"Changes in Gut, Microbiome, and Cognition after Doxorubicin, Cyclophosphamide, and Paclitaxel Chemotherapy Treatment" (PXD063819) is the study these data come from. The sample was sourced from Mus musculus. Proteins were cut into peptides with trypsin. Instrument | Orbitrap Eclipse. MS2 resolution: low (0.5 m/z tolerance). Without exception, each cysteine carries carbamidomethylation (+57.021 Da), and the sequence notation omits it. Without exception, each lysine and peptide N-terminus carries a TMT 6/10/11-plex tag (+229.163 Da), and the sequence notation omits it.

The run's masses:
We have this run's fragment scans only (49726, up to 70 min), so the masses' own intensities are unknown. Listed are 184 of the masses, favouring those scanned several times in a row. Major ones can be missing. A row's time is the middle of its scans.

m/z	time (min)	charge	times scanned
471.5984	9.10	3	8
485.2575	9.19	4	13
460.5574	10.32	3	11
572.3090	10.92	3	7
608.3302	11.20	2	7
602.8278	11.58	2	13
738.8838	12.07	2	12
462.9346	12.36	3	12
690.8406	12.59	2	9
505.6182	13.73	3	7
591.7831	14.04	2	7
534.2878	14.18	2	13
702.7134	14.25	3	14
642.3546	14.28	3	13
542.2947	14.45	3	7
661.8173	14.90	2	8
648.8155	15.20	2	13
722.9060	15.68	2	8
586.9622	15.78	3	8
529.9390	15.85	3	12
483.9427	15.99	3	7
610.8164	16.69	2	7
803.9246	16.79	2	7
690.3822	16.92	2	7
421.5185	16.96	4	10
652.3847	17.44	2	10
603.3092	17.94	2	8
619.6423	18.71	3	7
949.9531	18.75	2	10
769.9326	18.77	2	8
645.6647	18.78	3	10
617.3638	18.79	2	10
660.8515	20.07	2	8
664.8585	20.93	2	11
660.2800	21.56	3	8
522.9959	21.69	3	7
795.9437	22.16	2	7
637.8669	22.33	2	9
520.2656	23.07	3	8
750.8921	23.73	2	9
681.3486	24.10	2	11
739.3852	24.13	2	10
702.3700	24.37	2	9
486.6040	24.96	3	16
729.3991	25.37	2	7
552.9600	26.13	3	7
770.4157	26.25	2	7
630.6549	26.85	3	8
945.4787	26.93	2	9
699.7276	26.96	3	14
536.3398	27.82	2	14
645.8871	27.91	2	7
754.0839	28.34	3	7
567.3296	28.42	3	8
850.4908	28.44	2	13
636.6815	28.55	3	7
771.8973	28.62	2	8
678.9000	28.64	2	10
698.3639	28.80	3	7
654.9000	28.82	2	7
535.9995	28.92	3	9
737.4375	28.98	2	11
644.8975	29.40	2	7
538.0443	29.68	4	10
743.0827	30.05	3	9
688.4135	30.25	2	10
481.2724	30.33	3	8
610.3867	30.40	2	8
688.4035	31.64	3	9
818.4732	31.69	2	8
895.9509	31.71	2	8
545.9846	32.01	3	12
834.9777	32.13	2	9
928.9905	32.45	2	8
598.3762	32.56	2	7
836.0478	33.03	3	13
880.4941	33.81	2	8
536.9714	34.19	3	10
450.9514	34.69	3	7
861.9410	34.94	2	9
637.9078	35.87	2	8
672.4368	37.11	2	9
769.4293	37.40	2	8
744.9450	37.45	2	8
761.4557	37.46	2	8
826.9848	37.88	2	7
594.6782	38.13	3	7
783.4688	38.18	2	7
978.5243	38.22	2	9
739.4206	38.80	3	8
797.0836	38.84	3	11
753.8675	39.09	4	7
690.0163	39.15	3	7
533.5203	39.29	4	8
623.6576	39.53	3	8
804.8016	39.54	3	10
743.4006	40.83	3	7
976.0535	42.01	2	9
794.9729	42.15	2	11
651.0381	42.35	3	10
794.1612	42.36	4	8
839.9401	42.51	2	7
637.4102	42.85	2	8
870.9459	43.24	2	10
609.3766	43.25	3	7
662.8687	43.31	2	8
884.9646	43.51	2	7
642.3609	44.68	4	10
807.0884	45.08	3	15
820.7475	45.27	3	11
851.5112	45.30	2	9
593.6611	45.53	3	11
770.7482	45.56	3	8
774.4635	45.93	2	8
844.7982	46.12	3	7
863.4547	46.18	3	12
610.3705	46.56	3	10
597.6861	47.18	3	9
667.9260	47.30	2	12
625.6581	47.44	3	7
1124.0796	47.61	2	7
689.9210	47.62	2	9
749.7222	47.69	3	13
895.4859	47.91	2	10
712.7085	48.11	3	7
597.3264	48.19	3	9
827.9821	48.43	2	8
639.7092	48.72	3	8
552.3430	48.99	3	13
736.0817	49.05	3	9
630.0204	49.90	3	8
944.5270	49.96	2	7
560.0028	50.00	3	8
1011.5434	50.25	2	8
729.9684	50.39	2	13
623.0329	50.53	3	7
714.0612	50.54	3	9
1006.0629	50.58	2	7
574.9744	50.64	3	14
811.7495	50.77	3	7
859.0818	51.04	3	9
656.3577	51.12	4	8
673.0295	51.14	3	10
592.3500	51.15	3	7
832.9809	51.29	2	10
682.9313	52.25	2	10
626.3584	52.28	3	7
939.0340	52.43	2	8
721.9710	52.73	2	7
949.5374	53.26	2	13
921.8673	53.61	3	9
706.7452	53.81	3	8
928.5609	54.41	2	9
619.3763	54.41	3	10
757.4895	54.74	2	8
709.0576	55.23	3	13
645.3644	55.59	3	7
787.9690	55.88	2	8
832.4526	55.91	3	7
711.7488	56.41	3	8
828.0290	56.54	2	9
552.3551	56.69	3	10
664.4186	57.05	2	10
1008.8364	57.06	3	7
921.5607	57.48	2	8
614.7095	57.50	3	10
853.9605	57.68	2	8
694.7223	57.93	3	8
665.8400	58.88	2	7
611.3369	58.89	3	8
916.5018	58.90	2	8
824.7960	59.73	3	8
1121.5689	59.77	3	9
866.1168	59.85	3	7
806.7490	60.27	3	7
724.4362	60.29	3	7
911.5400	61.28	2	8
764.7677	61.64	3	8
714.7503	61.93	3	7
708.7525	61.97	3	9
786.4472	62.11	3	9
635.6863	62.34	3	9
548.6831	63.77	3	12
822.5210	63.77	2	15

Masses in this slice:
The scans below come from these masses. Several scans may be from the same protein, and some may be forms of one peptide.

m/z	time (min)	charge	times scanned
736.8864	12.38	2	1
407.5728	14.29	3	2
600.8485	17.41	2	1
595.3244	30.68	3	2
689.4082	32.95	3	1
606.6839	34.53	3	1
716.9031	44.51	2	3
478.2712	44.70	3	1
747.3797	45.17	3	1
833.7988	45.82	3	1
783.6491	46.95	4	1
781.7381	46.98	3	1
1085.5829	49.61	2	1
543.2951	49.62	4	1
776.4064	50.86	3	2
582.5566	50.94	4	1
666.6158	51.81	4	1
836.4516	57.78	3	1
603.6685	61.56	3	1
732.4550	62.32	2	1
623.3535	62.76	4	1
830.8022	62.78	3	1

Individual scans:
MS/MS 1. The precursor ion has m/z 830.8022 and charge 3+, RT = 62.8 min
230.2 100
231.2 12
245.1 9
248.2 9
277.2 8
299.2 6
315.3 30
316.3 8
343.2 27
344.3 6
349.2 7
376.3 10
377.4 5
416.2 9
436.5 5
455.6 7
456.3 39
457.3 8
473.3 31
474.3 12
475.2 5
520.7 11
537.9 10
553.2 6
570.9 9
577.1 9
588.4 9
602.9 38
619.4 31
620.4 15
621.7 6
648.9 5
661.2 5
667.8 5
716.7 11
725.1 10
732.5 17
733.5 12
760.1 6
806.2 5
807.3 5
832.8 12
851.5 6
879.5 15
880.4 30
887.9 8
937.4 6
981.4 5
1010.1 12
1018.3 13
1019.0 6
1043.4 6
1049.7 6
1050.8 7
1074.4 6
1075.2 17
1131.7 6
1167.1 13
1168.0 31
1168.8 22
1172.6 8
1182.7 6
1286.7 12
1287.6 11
Sequence: ILYLFYEDMKENPK
Confidence: 99%
Fragment matches:
| m/z | ion |
|---|---|
| 456.3 | b2 |
| 602.9 | y6^2 |
| 619.4 | b3 |
| 473.3 | y2 |
| 315.3 | a1 |
| 880.4 | y10^2 |
| 343.2 | b1 |
| 732.5 | b4 |
| 620.4 | b3 isotope |
| 1018.3 | y12^2 |
| 1286.7 | b8 |
| 474.3 | y2 isotope |
| 1287.6 | b8 isotope |
| 376.3 | y1 |
| 725.1 | y8^2 |
| 457.3 | b2 isotope |
| 887.9 | b10^2 |

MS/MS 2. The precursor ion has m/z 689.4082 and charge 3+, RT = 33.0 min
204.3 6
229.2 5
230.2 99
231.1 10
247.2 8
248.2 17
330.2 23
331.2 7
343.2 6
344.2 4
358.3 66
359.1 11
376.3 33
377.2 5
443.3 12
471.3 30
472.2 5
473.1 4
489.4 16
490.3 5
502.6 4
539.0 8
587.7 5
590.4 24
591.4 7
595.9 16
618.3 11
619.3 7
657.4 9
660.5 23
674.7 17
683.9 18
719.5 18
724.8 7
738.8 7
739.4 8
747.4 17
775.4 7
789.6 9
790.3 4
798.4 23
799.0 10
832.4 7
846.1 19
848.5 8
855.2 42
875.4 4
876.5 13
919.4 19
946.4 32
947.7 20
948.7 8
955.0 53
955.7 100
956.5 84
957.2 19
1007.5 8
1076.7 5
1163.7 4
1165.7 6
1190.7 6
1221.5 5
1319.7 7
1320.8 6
Sequence: QIFEENKETLK
Confidence: 99%
Fragment matches:
| m/z | ion |
|---|---|
| 358.3 | b1 |
| 855.2 | y10^2 |
| 376.3 | y1 |
| 471.3 | b2 |
| 590.4 | y3 |
| 798.4 | y9^2 |
| 330.2 | a1 |
| 660.5 | y7^2 |
| 846.1 | b10^2 or y10-H2O^2 |
| 719.5 | y4 |
| 747.4 | b4 |
| 674.7 | b7^2 |
| 489.4 | y2 |
| 595.9 | y6^2 |
| 876.5 | b5 |
| 443.3 | a2 |
| 618.3 | b3 |
| 359.1 | b1 isotope |
| 789.6 | b9^2 or y9-H2O^2 |
| 539.0 | y5^2 |
| 591.4 | y3 isotope |
| 724.8 | y8^2 |
| 1190.7 | y6 |
| 1076.7 | y5 |
| 377.2 | y1 isotope |
| 490.3 | y2 isotope |
| 472.2 | b2 isotope |

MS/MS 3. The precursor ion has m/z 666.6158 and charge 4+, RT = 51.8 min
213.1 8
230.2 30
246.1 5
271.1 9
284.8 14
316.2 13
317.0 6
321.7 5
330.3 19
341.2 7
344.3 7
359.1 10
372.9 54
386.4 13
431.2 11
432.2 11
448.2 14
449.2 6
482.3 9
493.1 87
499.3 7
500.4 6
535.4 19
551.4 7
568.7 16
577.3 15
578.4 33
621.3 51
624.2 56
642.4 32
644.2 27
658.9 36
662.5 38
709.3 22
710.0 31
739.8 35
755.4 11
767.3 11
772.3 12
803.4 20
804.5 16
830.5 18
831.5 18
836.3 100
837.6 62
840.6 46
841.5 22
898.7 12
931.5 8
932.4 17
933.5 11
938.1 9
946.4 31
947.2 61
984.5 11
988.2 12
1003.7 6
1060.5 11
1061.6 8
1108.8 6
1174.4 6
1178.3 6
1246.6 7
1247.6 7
Sequence: RLCLPDFDKQELLECIR
Confidence: 99%
Fragment matches:
| m/z | ion |
|---|---|
| 493.1 | b6^2 |
| 624.2 | b8^2 |
| 621.3 | b11^3 |
| 840.6 | y11^2 |
| 662.5 | precursor-H2O^4 |
| 658.9 | b12^3 |
| 739.8 | b14^3 |
| 578.4 | b10^3 |
| 642.4 | b3-NH3 |
| 946.4 | y13^2 |
| 709.3 | y9^2 |
| 803.4 | y6 |
| 535.4 | b9^3 |
| 330.3 | b3^2 |
| 831.5 | y11-H2O^2 |
| 830.5 | b16^3 |
| 932.4 | y7 |
| 577.3 | y4 |
| 448.2 | y3 |
| 386.4 | b1 |
| 772.3 | b4 |
| 755.4 | b4-NH3 |
| 431.2 | y3-NH3 |
| 1060.5 | y8 |
| 933.5 | y7 isotope |
| 984.5 | b6 |
| 767.3 | y10^2 |
| 482.3 | b2-NH3 |
| 271.1 | y2-NH3 |
| 1061.6 | y8 isotope |
| 1246.6 | b8 |
| 1247.6 | b8 isotope |
| 499.3 | b2 |
| 1108.8 | b14^2 |

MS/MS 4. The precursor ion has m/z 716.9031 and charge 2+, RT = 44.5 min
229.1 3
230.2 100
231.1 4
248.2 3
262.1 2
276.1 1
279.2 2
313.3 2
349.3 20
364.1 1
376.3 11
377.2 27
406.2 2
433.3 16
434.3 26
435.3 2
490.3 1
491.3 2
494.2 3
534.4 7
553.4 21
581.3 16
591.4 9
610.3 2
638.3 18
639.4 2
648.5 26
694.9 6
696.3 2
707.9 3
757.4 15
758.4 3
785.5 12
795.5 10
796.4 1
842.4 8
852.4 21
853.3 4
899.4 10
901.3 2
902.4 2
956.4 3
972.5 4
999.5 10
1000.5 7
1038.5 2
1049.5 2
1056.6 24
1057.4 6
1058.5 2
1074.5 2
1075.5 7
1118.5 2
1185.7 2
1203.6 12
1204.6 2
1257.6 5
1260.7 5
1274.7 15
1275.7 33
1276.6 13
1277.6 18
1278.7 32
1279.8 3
Sequence: FGFGFGGTGK
Confidence: 99%
Fragment matches:
| m/z | ion |
|---|---|
| 377.2 | b1 |
| 434.3 | b2 |
| 648.5 | y5 |
| 1056.6 | y9 |
| 852.4 | y7 |
| 553.4 | a3 |
| 349.3 | a1 |
| 638.3 | b4 |
| 433.3 | y2 |
| 581.3 | b3 |
| 757.4 | a5 |
| 785.5 | b5 |
| 376.3 | y1 |
| 899.4 | b7 |
| 795.5 | y6 |
| 999.5 | y8 |
| 591.4 | y4 |
| 842.4 | b6 |
| 534.4 | y3 |
| 1000.5 | b8 |
| 853.3 | y7 isotope |
| 972.5 | a8 |
| 707.9 | precursor-H2O^2 |
| 1038.5 | y9-H2O |
| 639.4 | b4 isotope |
| 435.3 | b2 isotope |
| 406.2 | a2 |
| 610.3 | a4 |
| 796.4 | y6 isotope |

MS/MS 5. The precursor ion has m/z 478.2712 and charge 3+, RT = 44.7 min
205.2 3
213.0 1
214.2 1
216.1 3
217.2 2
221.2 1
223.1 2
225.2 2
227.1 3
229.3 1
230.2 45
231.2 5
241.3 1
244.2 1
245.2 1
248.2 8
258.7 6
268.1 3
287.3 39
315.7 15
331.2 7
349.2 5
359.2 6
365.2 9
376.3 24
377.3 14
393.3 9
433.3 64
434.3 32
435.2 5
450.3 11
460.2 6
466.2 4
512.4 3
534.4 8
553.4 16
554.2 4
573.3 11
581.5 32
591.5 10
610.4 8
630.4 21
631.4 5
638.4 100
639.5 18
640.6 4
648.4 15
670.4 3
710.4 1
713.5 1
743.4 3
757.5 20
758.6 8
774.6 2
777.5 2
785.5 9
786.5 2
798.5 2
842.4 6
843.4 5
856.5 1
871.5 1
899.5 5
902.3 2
Same neutral mass as scan 4, in a different charge state and at about the same time. Recurring here: that scan's b5, b6, b7, y1, y2, y3, y4 and y5.
Sequence: FGFGFGGTGK
Confidence: 99%
Fragment matches:
| m/z | ion |
|---|---|
| 638.4 | b4 |
| 433.3 | y2 |
| 581.5 | b3 |
| 376.3 | y1 |
| 630.4 | y5-H2O |
| 639.5 | b4 isotope |
| 553.4 | a3 |
| 648.4 | y5 |
| 315.7 | y5-H2O^2 |
| 450.3 | b7^2 |
| 573.3 | y4-H2O |
| 591.5 | y4 |
| 785.5 | b5 |
| 393.3 | b5^2 |
| 610.4 | a4 |
| 534.4 | y3 |
| 842.4 | b6 |
| 349.2 | a1 |
| 899.5 | b7 |
| 786.5 | b5 isotope |

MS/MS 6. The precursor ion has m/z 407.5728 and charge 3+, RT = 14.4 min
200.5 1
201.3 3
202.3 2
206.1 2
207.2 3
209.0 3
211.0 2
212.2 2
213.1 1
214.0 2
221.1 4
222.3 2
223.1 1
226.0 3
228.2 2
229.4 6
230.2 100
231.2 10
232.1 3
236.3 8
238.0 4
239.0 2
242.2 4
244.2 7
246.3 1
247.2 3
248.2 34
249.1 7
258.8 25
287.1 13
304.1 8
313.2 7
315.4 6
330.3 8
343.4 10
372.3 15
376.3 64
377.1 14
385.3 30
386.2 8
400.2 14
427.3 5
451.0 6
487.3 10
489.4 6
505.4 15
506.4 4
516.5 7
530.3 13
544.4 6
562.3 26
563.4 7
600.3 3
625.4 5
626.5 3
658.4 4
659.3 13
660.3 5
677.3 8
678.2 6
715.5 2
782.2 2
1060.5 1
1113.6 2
Sequence: GISGDWK
Confidence: 99%
Fragment matches:
| m/z | ion |
|---|---|
| 376.3 | y1 |
| 562.3 | y2 |
| 372.3 | a2 |
| 400.2 | b2 |
| 377.1 | y1 isotope |
| 287.1 | b1 |
| 659.3 | b5 |
| 487.3 | b3 |
| 677.3 | y3 |
| 563.4 | y2 isotope |

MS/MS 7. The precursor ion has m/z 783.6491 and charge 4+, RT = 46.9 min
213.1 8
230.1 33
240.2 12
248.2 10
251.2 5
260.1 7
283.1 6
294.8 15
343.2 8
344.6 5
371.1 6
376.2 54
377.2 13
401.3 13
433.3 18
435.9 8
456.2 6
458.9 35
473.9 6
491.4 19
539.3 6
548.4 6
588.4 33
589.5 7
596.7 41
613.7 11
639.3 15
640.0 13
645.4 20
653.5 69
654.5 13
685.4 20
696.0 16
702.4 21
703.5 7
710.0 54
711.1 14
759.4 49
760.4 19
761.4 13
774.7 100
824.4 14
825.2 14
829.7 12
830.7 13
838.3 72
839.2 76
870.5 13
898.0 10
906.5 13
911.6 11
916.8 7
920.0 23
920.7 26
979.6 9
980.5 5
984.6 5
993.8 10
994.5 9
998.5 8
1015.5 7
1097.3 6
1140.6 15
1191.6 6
Sequence: TKIDCDNLEQYFMQQGGGPDK
Confidence: 99%
Fragment matches:
| m/z | ion |
|---|---|
| 774.7 | b9^2 |
| 838.3 | b10^2 |
| 653.5 | b7^2 |
| 376.2 | y1 |
| 710.0 | b8^2 |
| 759.4 | y6 |
| 596.7 | b6^2 |
| 458.9 | b4^2 |
| 588.4 | y3 |
| 920.0 | b11^2 |
| 702.4 | y5 |
| 685.4 | y5-NH3 |
| 645.4 | y4 |
| 491.4 | y2 |
| 760.4 | y6 isotope |
| 294.8 | y3^2 |
| 870.5 | y7-NH3 |
| 401.3 | b3^2 |
| 377.2 | y1 isotope |
| 993.8 | b12^2 |
| 998.5 | y8-NH3 |
| 589.5 | y3 isotope |
| 703.5 | y5 isotope |
| 916.8 | b4 |
| 1015.5 | y8 |
| 1191.6 | b6 |
| 984.6 | b12-H2O^2 |

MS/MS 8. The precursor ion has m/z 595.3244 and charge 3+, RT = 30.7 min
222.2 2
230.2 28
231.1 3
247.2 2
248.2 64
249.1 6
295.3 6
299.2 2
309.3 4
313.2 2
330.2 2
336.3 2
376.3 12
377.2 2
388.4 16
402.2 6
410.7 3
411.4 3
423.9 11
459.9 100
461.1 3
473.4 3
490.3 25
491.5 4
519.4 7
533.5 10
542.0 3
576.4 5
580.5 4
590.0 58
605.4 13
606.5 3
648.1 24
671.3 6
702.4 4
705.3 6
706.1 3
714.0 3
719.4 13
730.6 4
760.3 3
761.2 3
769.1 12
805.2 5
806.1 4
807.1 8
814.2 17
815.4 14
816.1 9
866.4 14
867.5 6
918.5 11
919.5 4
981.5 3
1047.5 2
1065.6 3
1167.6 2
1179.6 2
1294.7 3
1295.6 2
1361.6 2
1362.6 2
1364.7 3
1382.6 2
Sequence: MEDSLLEIM[+15.9949]TK
Confidence: 95%
Fragment matches:
| m/z | ion |
|---|---|
| 459.9 | b6^2 |
| 490.3 | b2 or y6^2 |
| 648.1 | y9^2 |
| 866.4 | y5 |
| 719.4 | y4-H2O |
| 605.4 | b3 |
| 376.3 | y1 |
| 918.5 | b6 |
| 867.5 | y5 isotope |
| 919.5 | b6 isotope |
| 606.5 | b3 isotope |
| 1294.7 | y9 |
| 1047.5 | b7 |
| 377.2 | y1 isotope |
| 1179.6 | y8 |
| 1295.6 | y9 isotope |

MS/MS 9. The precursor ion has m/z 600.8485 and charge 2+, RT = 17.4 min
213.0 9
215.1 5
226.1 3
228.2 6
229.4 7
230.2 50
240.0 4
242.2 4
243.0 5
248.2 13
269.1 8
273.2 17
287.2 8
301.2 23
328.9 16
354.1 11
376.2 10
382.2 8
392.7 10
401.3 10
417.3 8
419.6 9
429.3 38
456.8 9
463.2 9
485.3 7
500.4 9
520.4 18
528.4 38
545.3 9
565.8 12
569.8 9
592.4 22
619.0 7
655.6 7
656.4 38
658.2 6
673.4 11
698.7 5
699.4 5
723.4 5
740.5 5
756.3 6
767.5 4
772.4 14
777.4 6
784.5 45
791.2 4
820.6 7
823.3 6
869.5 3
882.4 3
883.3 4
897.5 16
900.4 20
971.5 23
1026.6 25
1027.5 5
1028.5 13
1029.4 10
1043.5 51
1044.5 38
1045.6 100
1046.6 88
Sequence: AQVQQLER
Confidence: 99%
Fragment matches:
| m/z | ion |
|---|---|
| 784.5 | b5 |
| 528.4 | b3 |
| 429.3 | b2 |
| 656.4 | b4 |
| 1026.6 | b7 |
| 301.2 | b1 |
| 900.4 | y7 |
| 273.2 | a1 |
| 897.5 | b6 |
| 772.4 | y6 |
| 673.4 | y5 |
| 401.3 | a2 |
| 500.4 | a3 |
| 545.3 | y4 |
| 287.2 | y2-NH3 |
| 417.3 | y3 |
| 1027.5 | b7 isotope |
| 767.5 | b5-NH3 |
| 869.5 | a6 |

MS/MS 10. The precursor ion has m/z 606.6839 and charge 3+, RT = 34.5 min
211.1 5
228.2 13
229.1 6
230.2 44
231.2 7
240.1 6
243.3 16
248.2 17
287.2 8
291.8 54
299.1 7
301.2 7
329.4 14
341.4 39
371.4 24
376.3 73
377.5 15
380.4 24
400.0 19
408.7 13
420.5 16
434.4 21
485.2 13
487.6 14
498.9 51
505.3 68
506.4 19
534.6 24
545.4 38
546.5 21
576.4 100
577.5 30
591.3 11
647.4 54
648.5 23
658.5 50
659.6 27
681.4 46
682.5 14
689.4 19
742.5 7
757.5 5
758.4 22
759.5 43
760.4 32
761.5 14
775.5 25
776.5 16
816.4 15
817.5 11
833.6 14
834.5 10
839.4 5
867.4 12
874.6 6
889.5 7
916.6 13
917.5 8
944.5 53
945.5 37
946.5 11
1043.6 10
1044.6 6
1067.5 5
Sequence: VSELTGQVQAAEK
Confidence: 99%
Fragment matches:
| m/z | ion |
|---|---|
| 576.4 | y3 |
| 376.3 | y1 |
| 505.3 | y2 |
| 647.4 | y4 |
| 944.5 | b7 |
| 658.5 | b4 |
| 759.5 | b5 |
| 545.4 | b3 |
| 945.5 | b7 isotope |
| 577.5 | y3 isotope |
| 659.6 | b4 isotope |
| 775.5 | y5 |
| 648.5 | y4 isotope |
| 758.4 | y5-NH3 |
| 506.4 | y2 isotope |
| 400.0 | b6-H2O^2 |
| 776.5 | y5 isotope |
| 816.4 | b6 |
| 408.7 | b6^2 |
| 1043.6 | b8 |
| 301.2 | a1 |
| 1044.6 | b8 isotope |
| 874.6 | y6 |
| 757.5 | y5-H2O |

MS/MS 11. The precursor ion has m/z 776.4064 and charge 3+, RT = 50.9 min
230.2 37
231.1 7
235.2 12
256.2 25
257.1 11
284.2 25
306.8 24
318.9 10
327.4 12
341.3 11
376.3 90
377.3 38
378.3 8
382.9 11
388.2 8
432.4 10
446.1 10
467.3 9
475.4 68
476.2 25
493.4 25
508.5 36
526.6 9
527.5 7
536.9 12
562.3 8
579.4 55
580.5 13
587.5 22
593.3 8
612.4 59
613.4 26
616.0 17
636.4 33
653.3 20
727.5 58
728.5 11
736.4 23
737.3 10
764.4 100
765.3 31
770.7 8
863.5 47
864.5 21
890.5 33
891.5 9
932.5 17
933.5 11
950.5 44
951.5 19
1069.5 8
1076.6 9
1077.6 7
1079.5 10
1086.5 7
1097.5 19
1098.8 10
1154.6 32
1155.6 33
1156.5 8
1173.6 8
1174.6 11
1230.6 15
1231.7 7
Sequence: FMAGQVSFGPWYDHVK
Confidence: 99%
Fragment matches:
| m/z | ion |
|---|---|
| 764.4 | b5 |
| 376.3 | y1 |
| 475.4 | y2 |
| 612.4 | y3 |
| 727.5 | y4 |
| 579.4 | b3 |
| 863.5 | b6 |
| 950.5 | b7 |
| 890.5 | y5 |
| 636.4 | b4 |
| 1154.6 | b9 |
| 765.3 | b5 isotope |
| 613.4 | y3 isotope |
| 476.2 | y2 isotope |
| 306.8 | y3^2 |
| 736.4 | a5 |
| 587.5 | y7^2 |
| 864.5 | b6 isotope |
| 951.5 | b7 isotope |
| 1097.5 | b8 |
| 616.0 | y8^2 |
| 932.5 | b7-H2O |
| 1230.6 | y8 |
| 580.5 | b3 isotope |
| 728.5 | y4 isotope |
| 382.9 | b5^2 |
| 432.4 | b6^2 |
| 446.1 | y5^2 |
| 891.5 | y5 isotope |
| 1076.6 | y6 |
| 770.7 | precursor-H2O^3 |
| 1173.6 | y7 |
| 562.3 | b3-NH3 |
| 1077.6 | y6 isotope |
| 1231.7 | y8 isotope |

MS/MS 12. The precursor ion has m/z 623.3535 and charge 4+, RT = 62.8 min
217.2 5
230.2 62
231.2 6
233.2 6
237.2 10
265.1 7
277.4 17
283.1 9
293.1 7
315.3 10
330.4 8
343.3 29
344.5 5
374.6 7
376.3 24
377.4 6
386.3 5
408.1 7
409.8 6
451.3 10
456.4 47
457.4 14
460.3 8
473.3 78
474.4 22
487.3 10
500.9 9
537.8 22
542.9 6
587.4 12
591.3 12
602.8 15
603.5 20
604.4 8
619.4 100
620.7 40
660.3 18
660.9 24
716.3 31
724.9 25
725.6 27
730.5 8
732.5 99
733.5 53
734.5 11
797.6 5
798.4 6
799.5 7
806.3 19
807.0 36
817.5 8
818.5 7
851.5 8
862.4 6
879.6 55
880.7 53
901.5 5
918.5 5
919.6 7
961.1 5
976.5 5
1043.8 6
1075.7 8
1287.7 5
The same neutral mass as scan 1, in a different charge state and at about the same time. Recurring here: scan 1's b1, b2, b3, b4, y1, y2, y6^2 and y8^2.
Sequence: ILYLFYEDMKENPK
Confidence: 99%
Fragment matches:
| m/z | ion |
|---|---|
| 619.4 | b3 |
| 732.5 | b4 |
| 473.3 | y2 |
| 879.6 | b5 |
| 733.5 | b4 isotope |
| 456.4 | b2 |
| 343.3 | b1 |
| 724.9 | y8^2 |
| 376.3 | y1 |
| 474.4 | y2 isotope |
| 806.3 | y9^2 |
| 660.3 | y7^2 |
| 602.8 | y6^2 |
| 457.4 | b2 isotope |
| 591.3 | a3 |
| 587.4 | y3 |
| 315.3 | a1 |
| 237.2 | y2^2 |
| 377.4 | y1 isotope |
| 797.6 | y9-H2O^2 |

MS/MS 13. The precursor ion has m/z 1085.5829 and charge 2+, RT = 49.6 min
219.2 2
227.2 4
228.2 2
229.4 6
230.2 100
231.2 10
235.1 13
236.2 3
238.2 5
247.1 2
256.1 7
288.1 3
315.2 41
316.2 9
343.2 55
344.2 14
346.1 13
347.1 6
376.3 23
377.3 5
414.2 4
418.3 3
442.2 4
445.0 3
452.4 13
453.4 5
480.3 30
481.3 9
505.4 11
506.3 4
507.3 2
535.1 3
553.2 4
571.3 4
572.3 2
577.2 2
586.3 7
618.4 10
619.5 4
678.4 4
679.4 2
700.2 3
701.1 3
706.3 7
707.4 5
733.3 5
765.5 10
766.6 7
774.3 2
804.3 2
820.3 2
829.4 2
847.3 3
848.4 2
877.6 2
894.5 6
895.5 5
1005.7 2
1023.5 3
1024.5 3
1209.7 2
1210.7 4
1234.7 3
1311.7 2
Sequence: IHPEPGTWEEFLEK
Confidence: 99%
Fragment matches:
| m/z | ion |
|---|---|
| 343.2 | b1 |
| 315.2 | a1 |
| 480.3 | b2 |
| 376.3 | y1 |
| 452.4 | a2 |
| 505.4 | y2 |
| 618.4 | y3 |
| 765.5 | y4 |
| 481.3 | b2 isotope |
| 706.3 | b4 |
| 894.5 | y5 |
| 377.3 | y1 isotope |
| 678.4 | a4 |
| 506.3 | y2 isotope |
| 619.5 | y3 isotope |
| 1023.5 | y6 |
| 1209.7 | y7 |

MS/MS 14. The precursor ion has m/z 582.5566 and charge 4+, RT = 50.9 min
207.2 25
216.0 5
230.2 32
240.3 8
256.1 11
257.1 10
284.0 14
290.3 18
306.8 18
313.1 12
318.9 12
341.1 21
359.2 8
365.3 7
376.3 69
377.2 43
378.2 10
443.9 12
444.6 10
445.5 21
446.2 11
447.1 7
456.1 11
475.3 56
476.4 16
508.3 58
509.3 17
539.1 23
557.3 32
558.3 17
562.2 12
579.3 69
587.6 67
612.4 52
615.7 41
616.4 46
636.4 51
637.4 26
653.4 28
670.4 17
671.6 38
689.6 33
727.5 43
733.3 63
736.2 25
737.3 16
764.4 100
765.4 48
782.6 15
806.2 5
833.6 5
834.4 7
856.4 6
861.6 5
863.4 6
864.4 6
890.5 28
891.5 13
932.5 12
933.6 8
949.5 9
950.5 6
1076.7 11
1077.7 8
The same neutral mass as scan 11, at another charge and at about the same time. Recurring here: that scan's y2, y3, y3^2, y4, y5, y6, y7^2 and y8^2.
Sequence: FMAGQVSFGPWYDHVK
Confidence: 99%
Fragment matches:
| m/z | ion |
|---|---|
| 764.4 | b5 |
| 579.3 | b3 |
| 376.3 | y1 |
| 587.6 | y7^2 |
| 733.3 | y10^2 |
| 508.3 | b2 |
| 475.3 | y2 |
| 612.4 | y3 |
| 636.4 | b4 |
| 765.4 | b5 isotope |
| 727.5 | y4 |
| 615.7 | y8^2 |
| 689.6 | y9^2 |
| 890.5 | y5 |
| 637.4 | b4 isotope |
| 539.1 | y6^2 |
| 290.3 | b3^2 |
| 306.8 | y3^2 |
| 509.3 | b2 isotope |
| 476.4 | y2 isotope |
| 782.6 | y11^2 |
| 891.5 | y5 isotope |
| 318.9 | b4^2 |
| 932.5 | b7-H2O |
| 1076.7 | y6 |
| 1077.7 | y6 isotope |
| 933.6 | b7-H2O isotope |
| 359.2 | y1-NH3 |
| 863.4 | b6 |

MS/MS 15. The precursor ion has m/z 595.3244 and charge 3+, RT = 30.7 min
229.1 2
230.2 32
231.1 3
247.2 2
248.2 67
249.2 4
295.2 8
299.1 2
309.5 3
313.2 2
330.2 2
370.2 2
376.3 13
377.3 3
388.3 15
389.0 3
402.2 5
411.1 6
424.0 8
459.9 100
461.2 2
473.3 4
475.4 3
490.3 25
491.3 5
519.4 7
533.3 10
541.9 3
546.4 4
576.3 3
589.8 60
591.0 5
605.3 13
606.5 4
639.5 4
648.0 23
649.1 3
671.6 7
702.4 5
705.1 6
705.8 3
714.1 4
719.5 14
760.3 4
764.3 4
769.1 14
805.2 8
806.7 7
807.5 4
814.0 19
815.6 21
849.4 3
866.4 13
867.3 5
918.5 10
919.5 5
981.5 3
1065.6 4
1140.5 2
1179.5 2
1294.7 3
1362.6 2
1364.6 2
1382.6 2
Same precursor as scan 8 and at about the same time. Shared peaks include scan 8's b3, b6, b6^2, y1, y5, y9 and y9^2.
Sequence: MEDSLLEIM[+15.9949]TK
Confidence: 70%
Fragment matches:
| m/z | ion |
|---|---|
| 459.9 | b6^2 |
| 490.3 | b2 or y6^2 |
| 648.0 | y9^2 |
| 719.5 | y4-H2O |
| 605.3 | b3 |
| 376.3 | y1 |
| 866.4 | y5 |
| 918.5 | b6 |
| 705.1 | b10^2 |
| 919.5 | b6 isotope |
| 867.3 | y5 isotope |
| 606.5 | b3 isotope |
| 1294.7 | y9 |
| 849.4 | y5-NH3 |
| 377.3 | y1 isotope |

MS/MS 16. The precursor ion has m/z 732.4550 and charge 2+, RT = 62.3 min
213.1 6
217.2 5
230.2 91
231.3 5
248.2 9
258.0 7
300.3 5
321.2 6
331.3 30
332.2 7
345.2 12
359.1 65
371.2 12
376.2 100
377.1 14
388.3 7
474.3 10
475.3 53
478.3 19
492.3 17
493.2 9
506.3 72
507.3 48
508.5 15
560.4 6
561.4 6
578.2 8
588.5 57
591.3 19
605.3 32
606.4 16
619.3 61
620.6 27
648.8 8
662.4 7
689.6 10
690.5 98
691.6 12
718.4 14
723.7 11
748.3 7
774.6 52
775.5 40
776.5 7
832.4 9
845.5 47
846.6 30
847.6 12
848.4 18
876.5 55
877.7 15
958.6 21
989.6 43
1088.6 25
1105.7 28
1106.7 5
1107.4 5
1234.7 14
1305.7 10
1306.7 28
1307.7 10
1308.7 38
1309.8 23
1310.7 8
Sequence: EFIAWLVK
Confidence: 99%
Fragment matches:
| m/z | ion |
|---|---|
| 376.2 | y1 |
| 690.5 | b4 |
| 506.3 | b2 |
| 359.1 | b1 |
| 619.3 | b3 |
| 588.5 | y3 |
| 876.5 | b5 |
| 475.3 | y2 |
| 774.6 | y4 |
| 845.5 | y5 |
| 989.6 | b6 |
| 846.6 | y5 isotope |
| 331.3 | a1 |
| 1105.7 | y7 |
| 1088.6 | b7 |
| 958.6 | y6 |
| 591.3 | a3 |
| 478.3 | a2 |
| 848.4 | a5 |
| 877.7 | b5 isotope |
| 377.1 | y1 isotope |
| 691.6 | b4 isotope |
| 723.7 | precursor-H2O^2 |
| 662.4 | a4 |
| 1106.7 | y7 isotope |

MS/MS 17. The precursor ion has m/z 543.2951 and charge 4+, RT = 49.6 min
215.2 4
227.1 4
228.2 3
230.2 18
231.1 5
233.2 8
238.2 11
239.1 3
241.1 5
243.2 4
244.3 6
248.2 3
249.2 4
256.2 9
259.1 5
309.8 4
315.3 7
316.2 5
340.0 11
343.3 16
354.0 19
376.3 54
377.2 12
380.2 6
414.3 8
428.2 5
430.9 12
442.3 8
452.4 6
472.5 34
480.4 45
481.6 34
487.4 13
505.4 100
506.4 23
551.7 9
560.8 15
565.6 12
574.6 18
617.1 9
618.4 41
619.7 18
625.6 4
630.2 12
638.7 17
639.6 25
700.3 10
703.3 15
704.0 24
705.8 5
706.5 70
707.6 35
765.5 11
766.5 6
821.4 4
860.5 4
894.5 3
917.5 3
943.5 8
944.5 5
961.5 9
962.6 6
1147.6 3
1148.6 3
The same neutral mass as scan 13, in a different charge state and at about the same time. Recurring here: that scan's b1, b2, b4, y1, y2, y3, y4 and y5.
Sequence: IHPEPGTWEEFLEK
Confidence: 99%
Fragment matches:
| m/z | ion |
|---|---|
| 505.4 | y2 |
| 706.5 | b4 |
| 376.3 | y1 |
| 480.4 | b2 |
| 618.4 | y3 |
| 707.6 | b4 isotope |
| 472.5 | b7-H2O^2 |
| 506.4 | y2 isotope |
| 354.0 | b4^2 |
| 574.6 | b8^2 |
| 638.7 | b9^2 |
| 343.3 | b1 |
| 703.3 | b10^2 |
| 487.4 | y2-H2O |
| 377.2 | y1 isotope |
| 565.6 | b8-H2O^2 |
| 430.9 | b6^2 |
| 765.5 | y4 |
| 961.5 | b7 |
| 315.3 | a1 |
| 962.6 | b7 isotope |
| 452.4 | a2 |
| 766.5 | y4 isotope |
| 860.5 | b6 |
| 309.8 | y3^2 |
| 894.5 | y5 |
| 1147.6 | b8 |

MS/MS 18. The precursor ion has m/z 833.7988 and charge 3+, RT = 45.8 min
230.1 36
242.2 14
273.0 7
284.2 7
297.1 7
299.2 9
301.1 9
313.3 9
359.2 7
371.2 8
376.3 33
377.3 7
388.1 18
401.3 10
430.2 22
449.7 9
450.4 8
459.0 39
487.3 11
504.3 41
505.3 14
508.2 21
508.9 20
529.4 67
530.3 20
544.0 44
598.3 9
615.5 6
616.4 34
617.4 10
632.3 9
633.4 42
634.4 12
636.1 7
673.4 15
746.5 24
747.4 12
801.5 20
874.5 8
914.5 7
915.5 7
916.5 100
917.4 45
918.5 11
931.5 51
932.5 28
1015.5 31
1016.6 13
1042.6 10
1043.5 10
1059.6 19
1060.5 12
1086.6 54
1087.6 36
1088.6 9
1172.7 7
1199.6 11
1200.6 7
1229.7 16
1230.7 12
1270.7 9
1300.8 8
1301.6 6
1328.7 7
Sequence: EAVSGQDVALAGLQGQLEQK
Confidence: 99%
Fragment matches:
| m/z | ion |
|---|---|
| 916.5 | b7 |
| 529.4 | b3 |
| 1086.6 | b9 |
| 931.5 | y6 |
| 917.4 | b7 isotope |
| 544.0 | b9^2 |
| 633.4 | y3 |
| 504.3 | y2 |
| 459.0 | b7^2 |
| 1087.6 | b9 isotope |
| 616.4 | b4 |
| 376.3 | y1 |
| 1015.5 | b8 |
| 932.5 | y6 isotope |
| 746.5 | y4 |
| 430.2 | b2 |
| 530.3 | b3 isotope |
| 801.5 | b6 |
| 1059.6 | y7 |
| 1229.7 | y9 |
| 673.4 | b5 |
| 505.3 | y2 isotope |
| 1016.6 | b8 isotope |
| 634.4 | y3 isotope |
| 747.4 | y4 isotope |
| 1060.5 | y7 isotope |
| 1230.7 | y9 isotope |
| 1199.6 | b10 |
| 487.3 | y2-NH3 |
| 401.3 | b6^2 |
| 617.4 | b4 isotope |
| 1042.6 | y7-NH3 |
| 1270.7 | b11 |
| 874.5 | y5 |
| 1300.8 | y10 |
| 1200.6 | b10 isotope |
| 377.3 | y1 isotope |
| 1172.7 | y8 |
| 636.1 | b11^2 |
| 1301.6 | y10 isotope |

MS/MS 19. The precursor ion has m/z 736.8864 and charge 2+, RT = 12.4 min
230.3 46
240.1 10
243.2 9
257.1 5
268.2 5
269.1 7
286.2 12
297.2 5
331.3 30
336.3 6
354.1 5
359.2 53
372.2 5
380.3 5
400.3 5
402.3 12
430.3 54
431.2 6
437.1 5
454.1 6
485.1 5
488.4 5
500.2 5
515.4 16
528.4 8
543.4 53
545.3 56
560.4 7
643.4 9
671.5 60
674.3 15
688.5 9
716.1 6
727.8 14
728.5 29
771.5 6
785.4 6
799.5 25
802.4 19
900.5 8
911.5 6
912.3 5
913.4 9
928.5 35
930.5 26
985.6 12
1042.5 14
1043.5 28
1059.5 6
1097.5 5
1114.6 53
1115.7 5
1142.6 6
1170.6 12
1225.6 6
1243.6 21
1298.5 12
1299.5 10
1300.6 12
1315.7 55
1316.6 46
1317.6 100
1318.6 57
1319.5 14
Sequence: EALQQEGGQQR
Confidence: 99%
Fragment matches:
| m/z | ion |
|---|---|
| 671.5 | b4 |
| 545.3 | y5 |
| 430.3 | b2 |
| 543.4 | b3 |
| 1114.6 | y10 |
| 359.2 | b1 |
| 928.5 | b6 |
| 331.3 | a1 |
| 1043.5 | y9 |
| 930.5 | y8 |
| 799.5 | b5 |
| 802.4 | y7 |
| 515.4 | a3 |
| 674.3 | y6 |
| 727.8 | precursor-H2O^2 |
| 1042.5 | b8 |
| 985.6 | b7 |
| 402.3 | a2 |
| 286.2 | y2-NH3 |
| 1298.5 | b10 |
| 1170.6 | b9 |
| 1299.5 | b10 isotope |
| 913.4 | y8-NH3 |
| 643.4 | a4 |
| 900.5 | a6 |
| 528.4 | y5-NH3 |
| 1142.6 | a9 |
| 785.4 | y7-NH3 |
| 911.5 | b6-NH3 |
| 431.2 | y3 |
| 771.5 | a5 |
| 488.4 | y4 |
| 1115.7 | y10 isotope |
| 1097.5 | y10-NH3 |

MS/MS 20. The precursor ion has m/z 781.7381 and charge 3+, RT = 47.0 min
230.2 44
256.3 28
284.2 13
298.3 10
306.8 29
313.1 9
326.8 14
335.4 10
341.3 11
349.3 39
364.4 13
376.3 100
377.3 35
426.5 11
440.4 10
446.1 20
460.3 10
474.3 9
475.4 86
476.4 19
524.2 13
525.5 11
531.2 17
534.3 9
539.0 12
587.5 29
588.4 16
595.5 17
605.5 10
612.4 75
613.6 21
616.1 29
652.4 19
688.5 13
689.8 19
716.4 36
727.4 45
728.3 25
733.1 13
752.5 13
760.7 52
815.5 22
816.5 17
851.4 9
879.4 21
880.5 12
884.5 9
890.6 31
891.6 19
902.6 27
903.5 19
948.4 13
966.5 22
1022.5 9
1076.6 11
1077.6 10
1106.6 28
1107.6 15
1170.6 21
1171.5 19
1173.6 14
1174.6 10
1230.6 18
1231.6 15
Compared with scan 11, this peptide measures about 16.00 Da heavier. Recurring here: scan 11's y3, y3^2, y5, y6, y7, y7^2, y8 and y8^2. Shifted by that mass: that scan's b4 to 652.4, b6 to 879.4, b7 to 966.5, b9 to 1170.6.
Sequence: FM[+15.9949]AGQVSFGPWYDHVK
Confidence: 99%
Fragment matches:
| m/z | ion |
|---|---|
| 376.3 | y1 |
| 475.4 | y2 |
| 612.4 | y3 |
| 727.4 | y4 or b11^2 |
| 349.3 | a1 |
| 890.6 | y5 |
| 306.8 | y3^2 |
| 587.5 | y7^2 |
| 616.1 | y8^2 |
| 966.5 | b7 |
| 879.4 | b6 |
| 1170.6 | b9 |
| 613.6 | y3 isotope |
| 652.4 | b4 |
| 476.4 | y2 isotope |
| 1171.5 | b9 isotope |
| 891.6 | y5 isotope |
| 1230.6 | y8 |
| 1231.6 | y8 isotope |
| 1173.6 | y7 |
| 733.1 | y10^2 |
| 364.4 | y4^2 |
| 524.2 | b2 |
| 539.0 | y6^2 |
| 880.5 | b6 isotope |
| 1076.6 | y6 |
| 1174.6 | y7 isotope |

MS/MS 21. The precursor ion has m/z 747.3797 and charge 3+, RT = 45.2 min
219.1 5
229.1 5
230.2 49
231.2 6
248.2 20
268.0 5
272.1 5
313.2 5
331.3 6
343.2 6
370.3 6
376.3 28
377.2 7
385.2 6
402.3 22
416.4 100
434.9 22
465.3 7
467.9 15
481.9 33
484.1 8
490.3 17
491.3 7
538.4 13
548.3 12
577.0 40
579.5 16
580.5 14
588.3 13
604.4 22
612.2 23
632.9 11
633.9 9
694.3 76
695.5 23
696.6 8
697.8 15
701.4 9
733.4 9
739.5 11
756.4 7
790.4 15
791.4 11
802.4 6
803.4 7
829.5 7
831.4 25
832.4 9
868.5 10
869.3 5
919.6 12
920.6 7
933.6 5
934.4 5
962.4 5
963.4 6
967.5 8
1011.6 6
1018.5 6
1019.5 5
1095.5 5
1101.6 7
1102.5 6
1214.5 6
Sequence: TFTDHMLM[+15.9949]VEWNNK
Confidence: 99%
Fragment matches:
| m/z | ion |
|---|---|
| 416.4 | b5^2 |
| 694.3 | b4 |
| 481.9 | b6^2 |
| 376.3 | y1 |
| 831.4 | b5 or y11^2 |
| 695.5 | b4 isotope |
| 612.2 | b8^2 |
| 604.4 | y3 |
| 490.3 | y2 |
| 579.5 | b3 |
| 790.4 | y4 |
| 588.3 | y12^3 |
| 538.4 | b7^2 |
| 919.6 | y5 |
| 377.2 | y1 isotope |
| 920.6 | y5 isotope |
| 491.3 | y2 isotope |
| 1018.5 | y6 |
| 331.3 | b1 |
| 962.4 | b6 |

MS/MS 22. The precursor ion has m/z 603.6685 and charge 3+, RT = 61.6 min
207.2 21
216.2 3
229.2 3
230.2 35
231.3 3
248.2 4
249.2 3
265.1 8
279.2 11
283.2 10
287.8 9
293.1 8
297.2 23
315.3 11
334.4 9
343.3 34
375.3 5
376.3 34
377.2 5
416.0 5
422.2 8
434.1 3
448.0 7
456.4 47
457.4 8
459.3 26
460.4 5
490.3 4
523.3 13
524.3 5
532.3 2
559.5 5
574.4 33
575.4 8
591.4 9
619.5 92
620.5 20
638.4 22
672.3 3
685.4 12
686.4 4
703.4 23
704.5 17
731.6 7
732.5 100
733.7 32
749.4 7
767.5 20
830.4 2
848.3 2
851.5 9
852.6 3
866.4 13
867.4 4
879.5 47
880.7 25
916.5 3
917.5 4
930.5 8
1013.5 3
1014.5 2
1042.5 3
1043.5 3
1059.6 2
Relative to scan 1, the neutral mass is about 681.40 Da lighter. Shared peaks include that scan's b1, b2, b3, b4 and y1.
Sequence: ILYLFYEDM[+15.9949]K
Confidence: 99%
Fragment matches:
| m/z | ion |
|---|---|
| 732.5 | b4 |
| 619.5 | b3 |
| 879.5 | b5 |
| 456.4 | b2 |
| 343.3 | b1 |
| 376.3 | y1 |
| 733.7 | b4 isotope |
| 880.7 | b5 isotope |
| 638.4 | y3 |
| 767.5 | y4 |
| 620.5 | b3 isotope |
| 523.3 | y2 |
| 315.3 | a1 |
| 591.4 | a3 |
| 457.4 | b2 isotope |
| 930.5 | y5 |
| 749.4 | y4-H2O |
| 377.2 | y1 isotope |
| 524.3 | y2 isotope |
| 1042.5 | b6 |
| 1043.5 | b6 isotope |
| 1059.6 | y6-H2O |

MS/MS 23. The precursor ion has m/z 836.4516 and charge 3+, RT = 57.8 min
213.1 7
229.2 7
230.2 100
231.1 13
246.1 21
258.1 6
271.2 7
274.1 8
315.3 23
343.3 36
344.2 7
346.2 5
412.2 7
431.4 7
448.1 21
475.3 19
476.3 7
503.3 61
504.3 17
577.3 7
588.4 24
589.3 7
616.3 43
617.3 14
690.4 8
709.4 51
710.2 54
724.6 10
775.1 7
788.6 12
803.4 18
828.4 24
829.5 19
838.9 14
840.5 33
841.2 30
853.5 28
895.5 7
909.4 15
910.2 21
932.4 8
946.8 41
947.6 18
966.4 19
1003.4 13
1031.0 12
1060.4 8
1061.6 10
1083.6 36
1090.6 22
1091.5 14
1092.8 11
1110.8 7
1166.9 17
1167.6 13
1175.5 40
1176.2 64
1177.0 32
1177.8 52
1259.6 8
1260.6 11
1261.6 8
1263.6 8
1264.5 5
Against scan 3, the neutral mass is about 156.10 Da lighter. Shared peaks include that scan's y3, y4, y6, y7, y8, y9^2, y11^2 and y13^2. Moved by the same mass, divided by the ion's charge: scan 3's b2 to 343.3 (b1 here), b4 to 616.3 (b3 here), b6 to 828.4 (b5 here), b8 to 1090.6 (b7 here), b14^2 to 1031.0 (b13^2 here).
Sequence: LCLPDFDKQELLECIR
Confidence: 99%
Fragment matches:
| m/z | ion |
|---|---|
| 503.3 | b2 |
| 709.4 | y9^2 |
| 616.3 | b3 |
| 946.8 | y13^2 |
| 343.3 | b1 |
| 840.5 | y11^2 |
| 853.5 | b10^2 |
| 588.4 | a3 |
| 828.4 | b5 |
| 315.3 | a1 |
| 1090.6 | b7 |
| 448.1 | y3 |
| 475.3 | a2 |
| 966.4 | b12^2 |
| 803.4 | y6 |
| 504.3 | b2 isotope |
| 909.4 | b11^2 |
| 1091.5 | b7 isotope |
| 617.3 | b3 isotope |
| 1167.6 | b15^2 |
| 1003.4 | y14^2 |
| 788.6 | b9^2 |
| 1031.0 | b13^2 |
| 724.6 | b8^2 |
| 1060.4 | y8 |
| 690.4 | y5 |
| 932.4 | y7 |
| 271.2 | y2-NH3 |
| 577.3 | y4 |
| 1110.8 | b14^2 |

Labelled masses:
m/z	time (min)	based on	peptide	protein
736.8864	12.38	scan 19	EALQQEGGQQR	Golga4
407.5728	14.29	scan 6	GISGDWK	Sult1d1 (or a close relative)
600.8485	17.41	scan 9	AQVQQLER	Golga4
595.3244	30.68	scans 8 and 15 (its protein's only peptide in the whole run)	MEDSLLEIM[+15.9949]TK	Ccdc184 (rests on one peptide)
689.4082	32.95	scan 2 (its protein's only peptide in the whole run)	QIFEENKETLK	Tmem208 (rests on one peptide)
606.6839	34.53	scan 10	VSELTGQVQAAEK	Golga4
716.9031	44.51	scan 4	FGFGFGGTGK	Ddx1
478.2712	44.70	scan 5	FGFGFGGTGK	Ddx1
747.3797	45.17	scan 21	TFTDHMLM[+15.9949]VEWNNK	Bcat2
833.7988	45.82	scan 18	EAVSGQDVALAGLQGQLEQK	Golga4
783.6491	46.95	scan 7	TKIDCDNLEQYFMQQGGGPDK	Ddx1
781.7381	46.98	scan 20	FM[+15.9949]AGQVSFGPWYDHVK	Sult1d1
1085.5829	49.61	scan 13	IHPEPGTWEEFLEK	Sult1d1
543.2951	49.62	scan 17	IHPEPGTWEEFLEK	Sult1d1
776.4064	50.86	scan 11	FMAGQVSFGPWYDHVK	Sult1d1
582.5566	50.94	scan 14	FMAGQVSFGPWYDHVK	Sult1d1
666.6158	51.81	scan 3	RLCLPDFDKQELLECIR	Bcat2
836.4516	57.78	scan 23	LCLPDFDKQELLECIR	Bcat2
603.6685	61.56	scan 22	ILYLFYEDM[+15.9949]K	Sult1d1 (or a close relative)
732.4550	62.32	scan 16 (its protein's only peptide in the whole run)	EFIAWLVK	Gcg (rests on one peptide)
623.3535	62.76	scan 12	ILYLFYEDMKENPK	Sult1d1
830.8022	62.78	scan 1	ILYLFYEDMKENPK	Sult1d1

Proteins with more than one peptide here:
- Scans 1, 6, 11, 12, 13, 14, 17, 20 and 22: 5 peptides of Sulfotransferase 1 family member D1 (Sult1d1, Q3UZZ6). These scans cover residues 148-177, 188-201 and 259-265 of its 295 residues. 2 of the peptides could also come from a close relative.
- Scans 3, 21 and 23: 3 peptides of Branched-chain-amino-acid aminotransferase, mitochondrial (Bcat2, O35855). These scans cover residues 60-73 and 134-150 of its 393 residues.
- Scans 4, 5 and 7: 2 peptides of ATP-dependent RNA helicase DDX1 (Ddx1, Q91VR5). These scans cover residues 163-172 and 515-535 of its 740 residues.
- Scans 9, 10, 18 and 19: 4 peptides of Golgin subfamily A member 4 (Golga4, Q91VW5). These scans cover residues 881-888, 1114-1133, 1186-1198 and 1336-1346 of its 2238 residues.